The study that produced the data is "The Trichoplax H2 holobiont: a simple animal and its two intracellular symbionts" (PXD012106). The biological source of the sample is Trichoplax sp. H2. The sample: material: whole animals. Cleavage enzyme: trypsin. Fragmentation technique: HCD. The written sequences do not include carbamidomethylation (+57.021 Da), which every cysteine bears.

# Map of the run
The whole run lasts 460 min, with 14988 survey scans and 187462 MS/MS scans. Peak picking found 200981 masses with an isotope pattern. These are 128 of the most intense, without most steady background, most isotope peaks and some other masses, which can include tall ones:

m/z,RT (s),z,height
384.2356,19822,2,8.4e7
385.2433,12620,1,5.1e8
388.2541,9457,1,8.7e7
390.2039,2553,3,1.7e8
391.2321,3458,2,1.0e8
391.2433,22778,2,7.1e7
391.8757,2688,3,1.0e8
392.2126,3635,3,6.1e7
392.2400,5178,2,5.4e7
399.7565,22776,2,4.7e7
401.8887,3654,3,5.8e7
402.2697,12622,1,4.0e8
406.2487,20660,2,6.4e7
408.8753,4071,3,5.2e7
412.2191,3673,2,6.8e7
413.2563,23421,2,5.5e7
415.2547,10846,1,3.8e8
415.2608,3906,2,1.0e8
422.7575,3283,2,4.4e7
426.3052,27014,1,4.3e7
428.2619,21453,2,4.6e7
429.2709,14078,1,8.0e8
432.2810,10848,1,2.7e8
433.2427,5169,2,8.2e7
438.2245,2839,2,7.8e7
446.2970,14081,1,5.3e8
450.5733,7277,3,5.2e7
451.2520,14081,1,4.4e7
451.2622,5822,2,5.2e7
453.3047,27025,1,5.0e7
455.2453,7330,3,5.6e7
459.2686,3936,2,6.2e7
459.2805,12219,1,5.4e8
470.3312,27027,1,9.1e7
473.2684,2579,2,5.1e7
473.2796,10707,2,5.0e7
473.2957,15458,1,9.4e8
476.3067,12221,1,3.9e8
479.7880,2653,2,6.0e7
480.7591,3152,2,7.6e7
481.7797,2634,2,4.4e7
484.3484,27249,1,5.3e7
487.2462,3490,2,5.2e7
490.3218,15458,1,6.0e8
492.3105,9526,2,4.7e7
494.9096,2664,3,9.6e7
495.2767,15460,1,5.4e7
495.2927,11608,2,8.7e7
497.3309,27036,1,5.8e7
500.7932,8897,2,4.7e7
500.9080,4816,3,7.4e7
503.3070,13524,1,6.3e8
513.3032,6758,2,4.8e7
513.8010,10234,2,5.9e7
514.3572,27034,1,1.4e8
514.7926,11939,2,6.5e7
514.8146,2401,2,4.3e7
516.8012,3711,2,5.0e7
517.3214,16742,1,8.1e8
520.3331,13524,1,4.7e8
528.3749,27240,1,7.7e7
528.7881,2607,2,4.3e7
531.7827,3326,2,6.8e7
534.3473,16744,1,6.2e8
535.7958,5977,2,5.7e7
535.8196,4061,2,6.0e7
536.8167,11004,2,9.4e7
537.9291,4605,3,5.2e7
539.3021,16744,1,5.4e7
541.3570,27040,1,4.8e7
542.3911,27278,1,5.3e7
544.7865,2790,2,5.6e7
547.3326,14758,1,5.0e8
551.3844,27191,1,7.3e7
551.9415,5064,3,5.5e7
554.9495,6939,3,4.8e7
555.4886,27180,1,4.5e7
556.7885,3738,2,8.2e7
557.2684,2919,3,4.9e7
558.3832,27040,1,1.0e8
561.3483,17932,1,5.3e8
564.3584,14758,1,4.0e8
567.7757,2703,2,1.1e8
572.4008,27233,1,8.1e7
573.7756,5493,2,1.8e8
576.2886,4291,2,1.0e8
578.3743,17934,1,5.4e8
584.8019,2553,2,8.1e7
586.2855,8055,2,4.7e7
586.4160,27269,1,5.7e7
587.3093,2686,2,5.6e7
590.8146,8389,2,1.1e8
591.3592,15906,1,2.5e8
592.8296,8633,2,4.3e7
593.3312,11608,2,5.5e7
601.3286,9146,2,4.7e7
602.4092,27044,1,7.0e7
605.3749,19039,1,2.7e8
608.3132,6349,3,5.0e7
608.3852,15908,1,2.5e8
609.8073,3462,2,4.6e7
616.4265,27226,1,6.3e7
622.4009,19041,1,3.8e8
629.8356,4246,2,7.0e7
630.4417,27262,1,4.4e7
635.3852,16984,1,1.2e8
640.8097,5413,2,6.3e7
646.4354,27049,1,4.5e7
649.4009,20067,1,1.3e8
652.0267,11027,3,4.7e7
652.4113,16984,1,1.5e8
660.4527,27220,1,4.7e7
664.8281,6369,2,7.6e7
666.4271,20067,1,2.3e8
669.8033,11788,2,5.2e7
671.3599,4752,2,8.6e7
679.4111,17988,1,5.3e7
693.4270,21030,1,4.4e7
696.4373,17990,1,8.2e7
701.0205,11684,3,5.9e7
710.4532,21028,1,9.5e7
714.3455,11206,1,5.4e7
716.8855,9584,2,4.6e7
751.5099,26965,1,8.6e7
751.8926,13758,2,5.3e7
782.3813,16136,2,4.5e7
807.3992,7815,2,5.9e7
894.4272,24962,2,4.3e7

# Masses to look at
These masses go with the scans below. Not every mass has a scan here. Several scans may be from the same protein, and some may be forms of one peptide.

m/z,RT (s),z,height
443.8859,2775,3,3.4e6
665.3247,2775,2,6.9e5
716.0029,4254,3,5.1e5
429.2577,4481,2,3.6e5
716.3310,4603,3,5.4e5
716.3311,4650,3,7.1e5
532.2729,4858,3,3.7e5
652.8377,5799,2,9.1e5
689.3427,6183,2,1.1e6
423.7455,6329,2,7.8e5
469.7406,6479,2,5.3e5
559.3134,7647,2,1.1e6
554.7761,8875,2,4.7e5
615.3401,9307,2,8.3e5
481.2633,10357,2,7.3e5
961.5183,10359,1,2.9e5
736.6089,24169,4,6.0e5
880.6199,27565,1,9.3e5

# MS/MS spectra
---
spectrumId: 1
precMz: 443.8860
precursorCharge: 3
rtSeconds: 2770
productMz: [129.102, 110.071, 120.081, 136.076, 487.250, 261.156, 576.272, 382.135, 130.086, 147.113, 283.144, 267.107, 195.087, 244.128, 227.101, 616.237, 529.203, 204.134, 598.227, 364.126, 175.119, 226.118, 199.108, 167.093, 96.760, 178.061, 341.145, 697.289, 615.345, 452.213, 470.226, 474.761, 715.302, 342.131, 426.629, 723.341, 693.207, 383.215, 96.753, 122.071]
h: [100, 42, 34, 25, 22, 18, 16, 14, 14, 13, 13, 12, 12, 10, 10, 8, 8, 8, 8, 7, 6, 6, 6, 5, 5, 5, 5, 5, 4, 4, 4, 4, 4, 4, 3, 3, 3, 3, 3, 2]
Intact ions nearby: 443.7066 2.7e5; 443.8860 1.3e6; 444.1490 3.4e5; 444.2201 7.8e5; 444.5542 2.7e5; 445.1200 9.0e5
Fragment annotation:
immonium H	110.071
immonium F	120.081
y1-18	129.102
y1-17	130.086
y1	147.113
int(PE-28)	199.108
int(PE)	227.101
y4^2	244.128
y2	261.156
b2	267.107
int(PEN)	341.145
b3-18	364.126
b3	382.135
y4-17	470.226
y8^2	474.761
y4	487.250
b4	529.203
b5-18	598.227
y5	615.345
b5	616.237
b6-18	697.289
b6	715.302
Best candidate: HEDFSVKPENK, confident, 99%

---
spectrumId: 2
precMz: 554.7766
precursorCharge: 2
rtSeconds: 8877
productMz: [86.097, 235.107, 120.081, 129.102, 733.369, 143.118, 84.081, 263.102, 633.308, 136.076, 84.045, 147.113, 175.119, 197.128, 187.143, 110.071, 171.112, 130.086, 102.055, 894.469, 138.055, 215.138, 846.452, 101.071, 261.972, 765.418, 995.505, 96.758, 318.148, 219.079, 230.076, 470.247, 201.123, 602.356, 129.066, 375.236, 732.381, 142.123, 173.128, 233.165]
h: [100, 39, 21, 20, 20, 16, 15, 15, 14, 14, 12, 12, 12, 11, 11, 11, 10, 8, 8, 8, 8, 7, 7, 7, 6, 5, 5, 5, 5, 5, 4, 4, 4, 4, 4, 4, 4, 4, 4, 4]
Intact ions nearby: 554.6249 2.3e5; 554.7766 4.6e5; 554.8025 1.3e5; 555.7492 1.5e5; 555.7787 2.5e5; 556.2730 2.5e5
Fragment annotation:
immonium Q-17	84.045
immonium K-17	84.081
immonium L/I	86.097
immonium Q	101.071
immonium F	120.081
y1-18	129.102
y1-17	130.086
int(IG-28)	143.118
y1	147.113
int(IG)	171.112
a2	235.107
b2	263.102
y6	733.369
y7	846.452
Best candidate: DFIGQCLQK, fairly confident, 90%

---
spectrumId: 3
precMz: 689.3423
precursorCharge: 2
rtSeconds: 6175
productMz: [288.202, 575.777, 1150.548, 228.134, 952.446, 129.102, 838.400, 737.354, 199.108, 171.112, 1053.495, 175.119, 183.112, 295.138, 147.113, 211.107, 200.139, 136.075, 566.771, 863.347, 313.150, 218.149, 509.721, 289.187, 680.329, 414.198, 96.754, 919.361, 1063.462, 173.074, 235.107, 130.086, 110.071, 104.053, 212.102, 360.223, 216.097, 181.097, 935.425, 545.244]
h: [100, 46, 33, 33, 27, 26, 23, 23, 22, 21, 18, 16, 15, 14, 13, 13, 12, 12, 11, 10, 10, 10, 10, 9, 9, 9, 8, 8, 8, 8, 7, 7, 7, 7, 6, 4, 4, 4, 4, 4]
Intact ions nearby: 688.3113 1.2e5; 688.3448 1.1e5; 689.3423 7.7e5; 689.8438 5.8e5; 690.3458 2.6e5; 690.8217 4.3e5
Fragment annotation:
immonium Y	136.075
int(PT-28)	171.112
y1	175.119
int(PT-18)	181.097
int(PT)	199.108
a2	200.139
b2-17	211.107
int(NP)	212.102
int(TN)	216.097
b2	228.134
y2	288.202
int(NPT-18)	295.138
int(NPT)	313.150
int(PTNT)	414.198
y11-18^2	566.771
y11^2	575.777
y6	680.329
y7	737.354
y8	838.400
y9-17	935.425
y9	952.446
y10	1053.495
y11	1150.548
Best candidate: INPTNTGGGYDIR, confident, 99%

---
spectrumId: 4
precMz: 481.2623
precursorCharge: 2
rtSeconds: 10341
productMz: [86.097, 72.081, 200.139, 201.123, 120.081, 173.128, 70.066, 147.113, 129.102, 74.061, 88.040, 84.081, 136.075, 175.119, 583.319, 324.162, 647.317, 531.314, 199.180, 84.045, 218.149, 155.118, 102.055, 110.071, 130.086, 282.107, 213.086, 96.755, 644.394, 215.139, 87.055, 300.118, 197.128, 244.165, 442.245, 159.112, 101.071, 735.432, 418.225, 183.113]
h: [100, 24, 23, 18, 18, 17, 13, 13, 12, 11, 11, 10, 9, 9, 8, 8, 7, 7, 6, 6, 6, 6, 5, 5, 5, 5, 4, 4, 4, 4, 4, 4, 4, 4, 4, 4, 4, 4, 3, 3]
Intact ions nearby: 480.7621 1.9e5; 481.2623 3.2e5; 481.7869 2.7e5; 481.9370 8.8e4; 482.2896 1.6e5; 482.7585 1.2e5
Fragment annotation:
immonium T	74.061
immonium E-18	84.045
immonium K-17	84.081
immonium L/I	86.097
a1	102.055
y1-18	129.102
y1-17	130.086
y1	147.113
y2-18	200.139
y2-17	201.123
b2-18	213.086
y2	218.149
b3-18	300.118
y4	418.225
y5	531.314
y6	644.394
Best candidate: [Acetyl]-STSLIEAAK, confident, 99%

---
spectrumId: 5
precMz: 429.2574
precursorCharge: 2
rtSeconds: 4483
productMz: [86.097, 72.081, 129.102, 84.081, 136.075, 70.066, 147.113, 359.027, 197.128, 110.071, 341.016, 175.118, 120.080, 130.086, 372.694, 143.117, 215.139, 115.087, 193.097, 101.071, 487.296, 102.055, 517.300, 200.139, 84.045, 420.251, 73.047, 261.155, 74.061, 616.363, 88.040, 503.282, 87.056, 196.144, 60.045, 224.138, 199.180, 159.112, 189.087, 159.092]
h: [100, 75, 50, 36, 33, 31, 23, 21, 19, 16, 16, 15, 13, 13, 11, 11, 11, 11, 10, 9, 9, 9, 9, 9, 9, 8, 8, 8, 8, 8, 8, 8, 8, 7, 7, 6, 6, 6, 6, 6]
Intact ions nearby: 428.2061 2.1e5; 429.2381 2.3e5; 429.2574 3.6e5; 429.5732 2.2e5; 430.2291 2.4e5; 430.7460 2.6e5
Fragment annotation:
immonium E-18	84.045
immonium K-17	84.081
immonium L/I	86.097
immonium N	87.056
a1	101.071
immonium E	102.055
y1-18	129.102
y1-17	130.086
y1	147.113
b2-18	224.138
y2	261.155
parent-18^2	420.251
y4	503.282
y5	616.363
Best candidate: QLIIENK, leaning, 80%; or other, doubtful, 20%

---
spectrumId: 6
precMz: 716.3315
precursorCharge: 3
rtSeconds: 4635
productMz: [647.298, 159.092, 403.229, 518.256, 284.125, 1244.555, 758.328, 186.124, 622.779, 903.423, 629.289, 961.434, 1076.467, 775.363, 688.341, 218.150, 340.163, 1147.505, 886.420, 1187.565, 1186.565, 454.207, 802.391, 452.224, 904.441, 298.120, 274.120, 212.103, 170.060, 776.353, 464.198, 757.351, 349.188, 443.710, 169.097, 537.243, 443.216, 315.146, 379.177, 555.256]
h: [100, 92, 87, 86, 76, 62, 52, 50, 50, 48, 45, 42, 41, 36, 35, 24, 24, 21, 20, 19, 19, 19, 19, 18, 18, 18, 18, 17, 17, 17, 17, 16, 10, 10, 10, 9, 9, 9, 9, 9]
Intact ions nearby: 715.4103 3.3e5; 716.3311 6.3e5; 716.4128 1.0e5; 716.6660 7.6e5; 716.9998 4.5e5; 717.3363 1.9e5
Fragment annotation:
immonium W	159.092
int(PA)	169.097
int(GK)	186.124
int(PN)	212.103
y2	218.150
int(PAD)	284.125
y6-18^2	315.146
int(PNQ)	340.163
b3	349.188
y7-18^2	379.177
y4	403.229
b8-18^2	443.216
b8-17^2	443.710
b8^2	452.224
int(PNQN)	454.207
y5	518.256
int(PNQNT)	555.256
y11^2	622.779
y6-18	629.289
y6	647.298
b6	688.341
y7-18	757.351
y7-17	758.328
y7	775.363
b7	802.391
b8-17	886.420
b8	903.423
y8	961.434
y9	1076.467
y10	1147.505
b11	1186.565
b11+i	1187.565
y11	1244.555
Best candidate: YGKPNQNTPADWQEN[Deamidated]GQAK, confident, 99%

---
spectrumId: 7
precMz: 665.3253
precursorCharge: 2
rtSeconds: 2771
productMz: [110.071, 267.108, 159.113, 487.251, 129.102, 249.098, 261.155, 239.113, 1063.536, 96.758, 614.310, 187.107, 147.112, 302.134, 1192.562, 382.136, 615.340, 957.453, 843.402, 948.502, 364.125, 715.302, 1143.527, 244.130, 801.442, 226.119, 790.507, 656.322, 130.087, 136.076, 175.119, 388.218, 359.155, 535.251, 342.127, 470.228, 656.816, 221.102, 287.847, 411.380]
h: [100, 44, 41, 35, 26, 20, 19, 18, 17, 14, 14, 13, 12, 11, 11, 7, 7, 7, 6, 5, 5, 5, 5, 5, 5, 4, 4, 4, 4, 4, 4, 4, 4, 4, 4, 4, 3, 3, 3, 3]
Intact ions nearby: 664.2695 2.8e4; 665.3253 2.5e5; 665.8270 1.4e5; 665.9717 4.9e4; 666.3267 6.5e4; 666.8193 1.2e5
Same neutral mass as scan 1, at another charge and at about the same time. Recurring here: scan 1's b2, b3, b6, y1, y2, y4 and y5.
Fragment annotation:
immonium H	110.071
y1-18	129.102
y1-17	130.087
y1	147.112
int(SV-28)	159.113
int(SV)	187.107
a2	239.113
y2-17	244.130
b2-18	249.098
y2	261.155
b2	267.108
b3-18	364.125
b3	382.136
y4-17	470.228
y4	487.251
b9^2	535.251
y5	615.340
parent-18^2	656.322
parent-17^2	656.816
b6	715.302
y7	801.442
b7	843.402
y8	948.502
y9	1063.536
y10	1192.562
Best candidate: HEDFSVKPENK, confident, 99%

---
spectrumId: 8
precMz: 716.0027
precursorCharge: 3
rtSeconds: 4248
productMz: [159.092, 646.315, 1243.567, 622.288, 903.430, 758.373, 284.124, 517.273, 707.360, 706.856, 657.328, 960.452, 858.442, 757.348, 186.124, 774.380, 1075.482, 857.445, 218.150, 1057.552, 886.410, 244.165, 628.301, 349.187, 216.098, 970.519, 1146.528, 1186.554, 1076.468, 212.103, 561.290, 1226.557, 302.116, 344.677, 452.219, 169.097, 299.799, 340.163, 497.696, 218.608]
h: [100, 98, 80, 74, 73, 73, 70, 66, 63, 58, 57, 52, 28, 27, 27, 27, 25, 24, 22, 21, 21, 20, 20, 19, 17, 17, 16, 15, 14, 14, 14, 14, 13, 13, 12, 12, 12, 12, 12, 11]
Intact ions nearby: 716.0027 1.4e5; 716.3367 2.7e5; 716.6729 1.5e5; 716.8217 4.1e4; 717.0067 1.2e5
Relative to scan 6, this peptide measures about 0.99 Da lighter. The peaks in common include that scan's b3, b8, b8^2, b11 and y2. Moved by the same mass: scan 6's y5 to 517.273, y6 to 646.315, y7 to 774.380, y8 to 960.452, y9 to 1075.482.
Fragment annotation:
immonium W	159.092
int(PA)	169.097
int(GK)	186.124
int(PN)	212.103
int(NT)	216.098
y2	218.150
int(PAD)	284.124
int(PNQ)	340.163
b6^2	344.677
b3	349.187
b8^2	452.219
y5	517.273
y11^2	622.288
y6-18	628.301
y6	646.315
y7-17	757.348
y7	774.380
b8-17	886.410
b8	903.430
y8	960.452
y9	1075.482
y10	1146.528
b11	1186.554
y11	1243.567
Best candidate: YGKPNQNTPADWQENGQAK, confident, 99%

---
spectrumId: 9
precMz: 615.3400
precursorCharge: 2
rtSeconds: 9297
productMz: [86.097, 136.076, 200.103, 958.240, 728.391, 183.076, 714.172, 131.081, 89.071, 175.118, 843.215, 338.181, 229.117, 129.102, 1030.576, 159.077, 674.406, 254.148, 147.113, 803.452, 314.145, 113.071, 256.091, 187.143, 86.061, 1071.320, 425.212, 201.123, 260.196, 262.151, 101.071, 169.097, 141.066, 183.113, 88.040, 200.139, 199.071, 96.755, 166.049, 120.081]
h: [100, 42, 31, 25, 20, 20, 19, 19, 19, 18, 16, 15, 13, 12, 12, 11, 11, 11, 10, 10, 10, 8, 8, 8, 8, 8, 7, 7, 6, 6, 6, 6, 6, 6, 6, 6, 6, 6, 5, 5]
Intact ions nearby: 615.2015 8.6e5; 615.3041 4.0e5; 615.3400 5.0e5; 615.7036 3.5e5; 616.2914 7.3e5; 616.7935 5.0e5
Fragment annotation:
immonium L/I	86.097
immonium Q	101.071
y1-18	129.102
y1	147.113
b2-17	183.076
b2	200.103
y2	260.196
b3	314.145
y6	674.406
y7	803.452
y9	1030.576
Best candidate: AQNLEATELLK, confident, 99%

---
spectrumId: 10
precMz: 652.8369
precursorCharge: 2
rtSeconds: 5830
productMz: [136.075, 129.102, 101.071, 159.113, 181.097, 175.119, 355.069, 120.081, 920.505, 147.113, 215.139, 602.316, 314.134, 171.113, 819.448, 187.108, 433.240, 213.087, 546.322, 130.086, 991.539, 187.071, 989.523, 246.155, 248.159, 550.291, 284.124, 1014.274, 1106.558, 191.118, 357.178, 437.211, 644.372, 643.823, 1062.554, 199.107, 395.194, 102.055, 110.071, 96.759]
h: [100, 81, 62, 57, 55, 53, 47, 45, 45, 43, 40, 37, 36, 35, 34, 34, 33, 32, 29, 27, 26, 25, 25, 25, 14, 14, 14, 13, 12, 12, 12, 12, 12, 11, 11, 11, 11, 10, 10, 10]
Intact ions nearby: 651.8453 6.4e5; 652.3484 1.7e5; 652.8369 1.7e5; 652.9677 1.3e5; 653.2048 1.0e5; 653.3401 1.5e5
Fragment annotation:
immonium Q	101.071
y1-18	129.102
y1-17	130.086
y1	147.113
a2	171.113
b2-18	181.097
b2	199.107
y2	248.159
int(PDA)	284.124
b3	314.134
y4	433.240
y5	546.322
y12^2	602.316
parent-18^2	643.823
y8	819.448
y9	920.505
y10	991.539
y11	1106.558
Best candidate: TPDATSSVLGQTK, confident, 99%

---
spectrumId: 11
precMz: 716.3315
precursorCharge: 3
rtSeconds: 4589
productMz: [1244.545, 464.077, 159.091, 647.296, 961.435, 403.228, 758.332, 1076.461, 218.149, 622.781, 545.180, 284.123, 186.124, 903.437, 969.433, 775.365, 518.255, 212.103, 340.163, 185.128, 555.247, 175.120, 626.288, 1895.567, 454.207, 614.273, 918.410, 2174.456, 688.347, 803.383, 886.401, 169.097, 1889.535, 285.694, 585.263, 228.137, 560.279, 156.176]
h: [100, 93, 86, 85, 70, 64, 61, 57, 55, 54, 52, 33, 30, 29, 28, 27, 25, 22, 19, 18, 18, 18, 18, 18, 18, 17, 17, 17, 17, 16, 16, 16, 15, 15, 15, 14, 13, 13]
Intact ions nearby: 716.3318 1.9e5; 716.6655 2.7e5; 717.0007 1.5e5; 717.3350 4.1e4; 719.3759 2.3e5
The same precursor as scan 6. The peaks in common include scan 6's y4, y5, y6, y7, y8, y9, y11 and y11^2.
Fragment annotation:
immonium W	159.091
int(PA)	169.097
int(GK)	186.124
int(PN)	212.103
y2	218.149
int(PAD)	284.123
int(PNQ)	340.163
y4	403.228
y5	518.255
int(PNQNT)	555.247
b5	560.279
b11-17^2	585.263
y11-17^2	614.273
y11^2	622.781
y6	647.296
b6	688.347
y7-17	758.332
y7	775.365
b8-17	886.401
b8	903.437
y8	961.435
y9	1076.461
y11	1244.545
Best candidate: YGKPNQNTPADWQEN[Deamidated]GQAK, confident, 99%

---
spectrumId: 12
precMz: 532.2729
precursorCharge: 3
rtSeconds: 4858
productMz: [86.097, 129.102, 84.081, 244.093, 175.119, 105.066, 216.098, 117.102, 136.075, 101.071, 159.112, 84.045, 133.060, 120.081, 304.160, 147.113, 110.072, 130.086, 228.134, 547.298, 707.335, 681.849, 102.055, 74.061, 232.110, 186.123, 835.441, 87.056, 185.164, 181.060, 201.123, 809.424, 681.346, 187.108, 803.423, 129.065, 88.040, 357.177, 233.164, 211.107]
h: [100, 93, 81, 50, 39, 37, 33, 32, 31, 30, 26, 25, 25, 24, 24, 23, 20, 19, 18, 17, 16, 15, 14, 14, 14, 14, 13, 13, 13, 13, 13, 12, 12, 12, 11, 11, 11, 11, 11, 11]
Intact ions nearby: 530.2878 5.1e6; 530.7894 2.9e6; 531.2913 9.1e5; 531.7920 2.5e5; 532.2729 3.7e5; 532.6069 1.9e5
Fragment annotation:
immonium E-18	84.045
immonium K-17	84.081
immonium L/I	86.097
immonium Q	101.071
immonium E	102.055
immonium Y	136.075
y1	175.119
b2	216.098
y4	547.298
y12-18^2	681.346
y12-17^2	681.849
y6	809.424
Best candidate: SQQGAGKEYVCVIR, fairly confident, 90%

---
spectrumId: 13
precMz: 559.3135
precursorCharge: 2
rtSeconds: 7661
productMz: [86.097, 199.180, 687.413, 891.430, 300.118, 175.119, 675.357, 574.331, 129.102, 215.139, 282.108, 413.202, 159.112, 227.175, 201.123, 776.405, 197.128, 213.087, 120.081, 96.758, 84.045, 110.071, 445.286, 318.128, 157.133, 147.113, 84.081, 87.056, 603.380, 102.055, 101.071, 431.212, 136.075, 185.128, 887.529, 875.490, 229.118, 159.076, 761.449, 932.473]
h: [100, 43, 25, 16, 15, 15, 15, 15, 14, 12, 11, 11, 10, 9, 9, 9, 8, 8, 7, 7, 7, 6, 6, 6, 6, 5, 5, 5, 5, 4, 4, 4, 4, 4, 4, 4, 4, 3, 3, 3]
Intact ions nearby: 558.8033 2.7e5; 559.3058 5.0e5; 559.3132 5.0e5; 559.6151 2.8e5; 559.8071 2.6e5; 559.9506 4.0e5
Fragment annotation:
immonium E-18	84.045
immonium K-17	84.081
immonium L/I	86.097
a1	102.055
y1	175.119
int(LI-28)	199.180
int(SL)	201.123
b2-18	213.087
int(LI)	227.175
b3-18	300.118
b3	318.128
b4-18	413.202
b4	431.212
y4	445.286
y5	574.331
y6	687.413
y8	887.529
Best candidate: [Acetyl]-STSLIEAAKR, confident, 99%

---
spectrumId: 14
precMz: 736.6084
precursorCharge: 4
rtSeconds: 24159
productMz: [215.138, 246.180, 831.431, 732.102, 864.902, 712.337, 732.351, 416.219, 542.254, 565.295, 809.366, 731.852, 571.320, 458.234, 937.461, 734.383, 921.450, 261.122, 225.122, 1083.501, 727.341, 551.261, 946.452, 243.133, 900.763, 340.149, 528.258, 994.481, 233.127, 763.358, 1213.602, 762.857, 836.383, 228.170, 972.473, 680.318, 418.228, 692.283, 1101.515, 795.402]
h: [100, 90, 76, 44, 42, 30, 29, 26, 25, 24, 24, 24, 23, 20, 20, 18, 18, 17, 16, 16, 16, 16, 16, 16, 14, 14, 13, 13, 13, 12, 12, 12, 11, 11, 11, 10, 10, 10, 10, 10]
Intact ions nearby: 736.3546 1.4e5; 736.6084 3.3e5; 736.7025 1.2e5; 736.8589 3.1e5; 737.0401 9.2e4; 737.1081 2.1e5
Fragment annotation:
a2	215.138
b2-18	225.122
y2-18	228.170
b2	243.133
y2	246.180
b3-18	340.149
y4	418.228
b9-18^2	542.254
b9^2	551.261
y5	565.295
y6	680.318
y13^2	727.341
parent-18^4	731.852
parent-17^4	732.102
parent-17^4+i	732.351
y14^2	762.857
y14^2+i	763.358
y7	809.366
y16^2	864.902
y24^3	900.763
y17^2	921.450
y8	937.461
b8-18	946.452
b9-18	1083.501
b9	1101.515
Best candidate: EIDSDKLYHIGFASSDNLKEDFGDVK isolated at M+1, fairly confident, 90%

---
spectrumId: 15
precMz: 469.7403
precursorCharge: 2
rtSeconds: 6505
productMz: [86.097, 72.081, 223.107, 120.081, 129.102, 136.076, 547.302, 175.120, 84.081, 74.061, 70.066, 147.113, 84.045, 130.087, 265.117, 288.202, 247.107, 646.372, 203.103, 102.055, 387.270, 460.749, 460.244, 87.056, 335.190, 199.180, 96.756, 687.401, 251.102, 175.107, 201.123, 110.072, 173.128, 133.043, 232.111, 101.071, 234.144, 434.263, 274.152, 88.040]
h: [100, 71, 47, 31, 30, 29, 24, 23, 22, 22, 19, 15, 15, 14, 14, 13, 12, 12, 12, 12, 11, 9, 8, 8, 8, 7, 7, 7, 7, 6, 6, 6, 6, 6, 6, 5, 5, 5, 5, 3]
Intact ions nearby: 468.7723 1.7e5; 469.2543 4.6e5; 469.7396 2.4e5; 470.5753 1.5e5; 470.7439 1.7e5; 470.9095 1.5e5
Fragment annotation:
immonium V	72.081
immonium E-18	84.045
immonium L/I	86.097
a1	102.055
immonium C(cam)	133.043
immonium Y	136.076
y1	175.120
a2	265.117
y4^2	274.152
y2	288.202
y3	387.270
y4	547.302
y5	646.372
Best candidate: EYVCVIR, confident, 99%

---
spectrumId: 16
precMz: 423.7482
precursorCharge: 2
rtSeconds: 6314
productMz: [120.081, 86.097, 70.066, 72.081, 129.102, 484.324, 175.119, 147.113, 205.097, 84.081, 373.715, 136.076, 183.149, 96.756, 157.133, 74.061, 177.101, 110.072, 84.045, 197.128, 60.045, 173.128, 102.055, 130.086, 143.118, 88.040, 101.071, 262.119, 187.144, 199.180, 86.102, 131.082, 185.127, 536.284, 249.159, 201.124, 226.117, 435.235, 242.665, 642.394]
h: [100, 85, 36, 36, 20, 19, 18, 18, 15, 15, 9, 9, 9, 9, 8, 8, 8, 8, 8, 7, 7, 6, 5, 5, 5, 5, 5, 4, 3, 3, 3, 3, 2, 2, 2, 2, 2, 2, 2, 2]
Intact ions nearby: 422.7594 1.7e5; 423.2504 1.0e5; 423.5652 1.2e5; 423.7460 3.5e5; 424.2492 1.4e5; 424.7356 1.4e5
Fragment annotation:
immonium P	70.066
immonium V	72.081
immonium T	74.061
immonium L/I	86.097
immonium F	120.081
y1	175.119
a2	177.101
int(PV)	197.128
b2	205.097
y4^2	242.665
b3	262.119
y4	484.324
y6	642.394
Best candidate: FGGTPVLR, leaning, 80%; or other, doubtful, 20%

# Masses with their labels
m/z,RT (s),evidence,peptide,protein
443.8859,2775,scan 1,HEDFSVKPENK,Uncharacterized protein (B3RLQ9)
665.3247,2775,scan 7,HEDFSVKPENK,Uncharacterized protein (B3RLQ9)
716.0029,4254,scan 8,YGKPNQNTPADWQENGQAK,Uncharacterized protein (B3RLQ9)
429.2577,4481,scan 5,QLIIENK (uncertain),"ribose-5-phosphate isomerase (B3S327), if the peptide is right"
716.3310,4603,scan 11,YGKPNQNTPADWQEN[Deamidated]GQAK,Uncharacterized protein (B3RLQ9)
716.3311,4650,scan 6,YGKPNQNTPADWQEN[Deamidated]GQAK,Uncharacterized protein (B3RLQ9)
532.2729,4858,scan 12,SQQGAGKEYVCVIR,Uncharacterized protein (B3RLQ9)
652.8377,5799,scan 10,TPDATSSVLGQTK,Uncharacterized protein (B3RLQ9)
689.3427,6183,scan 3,INPTNTGGGYDIR,mitogen-activated protein kinase kinase (B3RMU0)
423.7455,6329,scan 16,FGGTPVLR (uncertain),"ribose-5-phosphate isomerase (B3S327), if the peptide is right"
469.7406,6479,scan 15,EYVCVIR,Uncharacterized protein (B3RLQ9)
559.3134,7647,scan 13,[Acetyl]-STSLIEAAKR,ribose-5-phosphate isomerase (B3S327)
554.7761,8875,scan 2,DFIGQCLQK,mitogen-activated protein kinase kinase (B3RMU0)
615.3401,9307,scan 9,AQNLEATELLK,Uncharacterized protein (B3RV58)
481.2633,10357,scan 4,[Acetyl]-STSLIEAAK,ribose-5-phosphate isomerase (B3S327)
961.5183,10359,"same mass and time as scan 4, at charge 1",[Acetyl]-STSLIEAAK,ribose-5-phosphate isomerase (B3S327)
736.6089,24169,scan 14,EIDSDKLYHIGFASSDNLKEDFGDVK isolated at M+1,Nucleoside phosphorylase domain-containing protein (B3S8H0)
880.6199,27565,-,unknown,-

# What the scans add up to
- Scans 1, 6, 7, 8, 10, 11, 12 and 15: 5 peptides of Uncharacterized protein (TRIADDRAFT_19124, B3RLQ9, Trichoplax adhaerens). These scans cover residues 5-15, 117-130, 373-391 and 404-416 of its 487 residues.
- Scans 2 and 3: 2 peptides of mitogen-activated protein kinase kinase (TRIADDRAFT_21026, B3RMU0, Trichoplax adhaerens). These scans cover residues 179-191 and 244-252 of its 268 residues.
- Scans 4 and 13: 2 peptides of ribose-5-phosphate isomerase (TRIADDRAFT_58573, B3S327, Trichoplax adhaerens). These scans cover residues 2-11 of its 266 residues. Scans 5 and 16 may belong here too.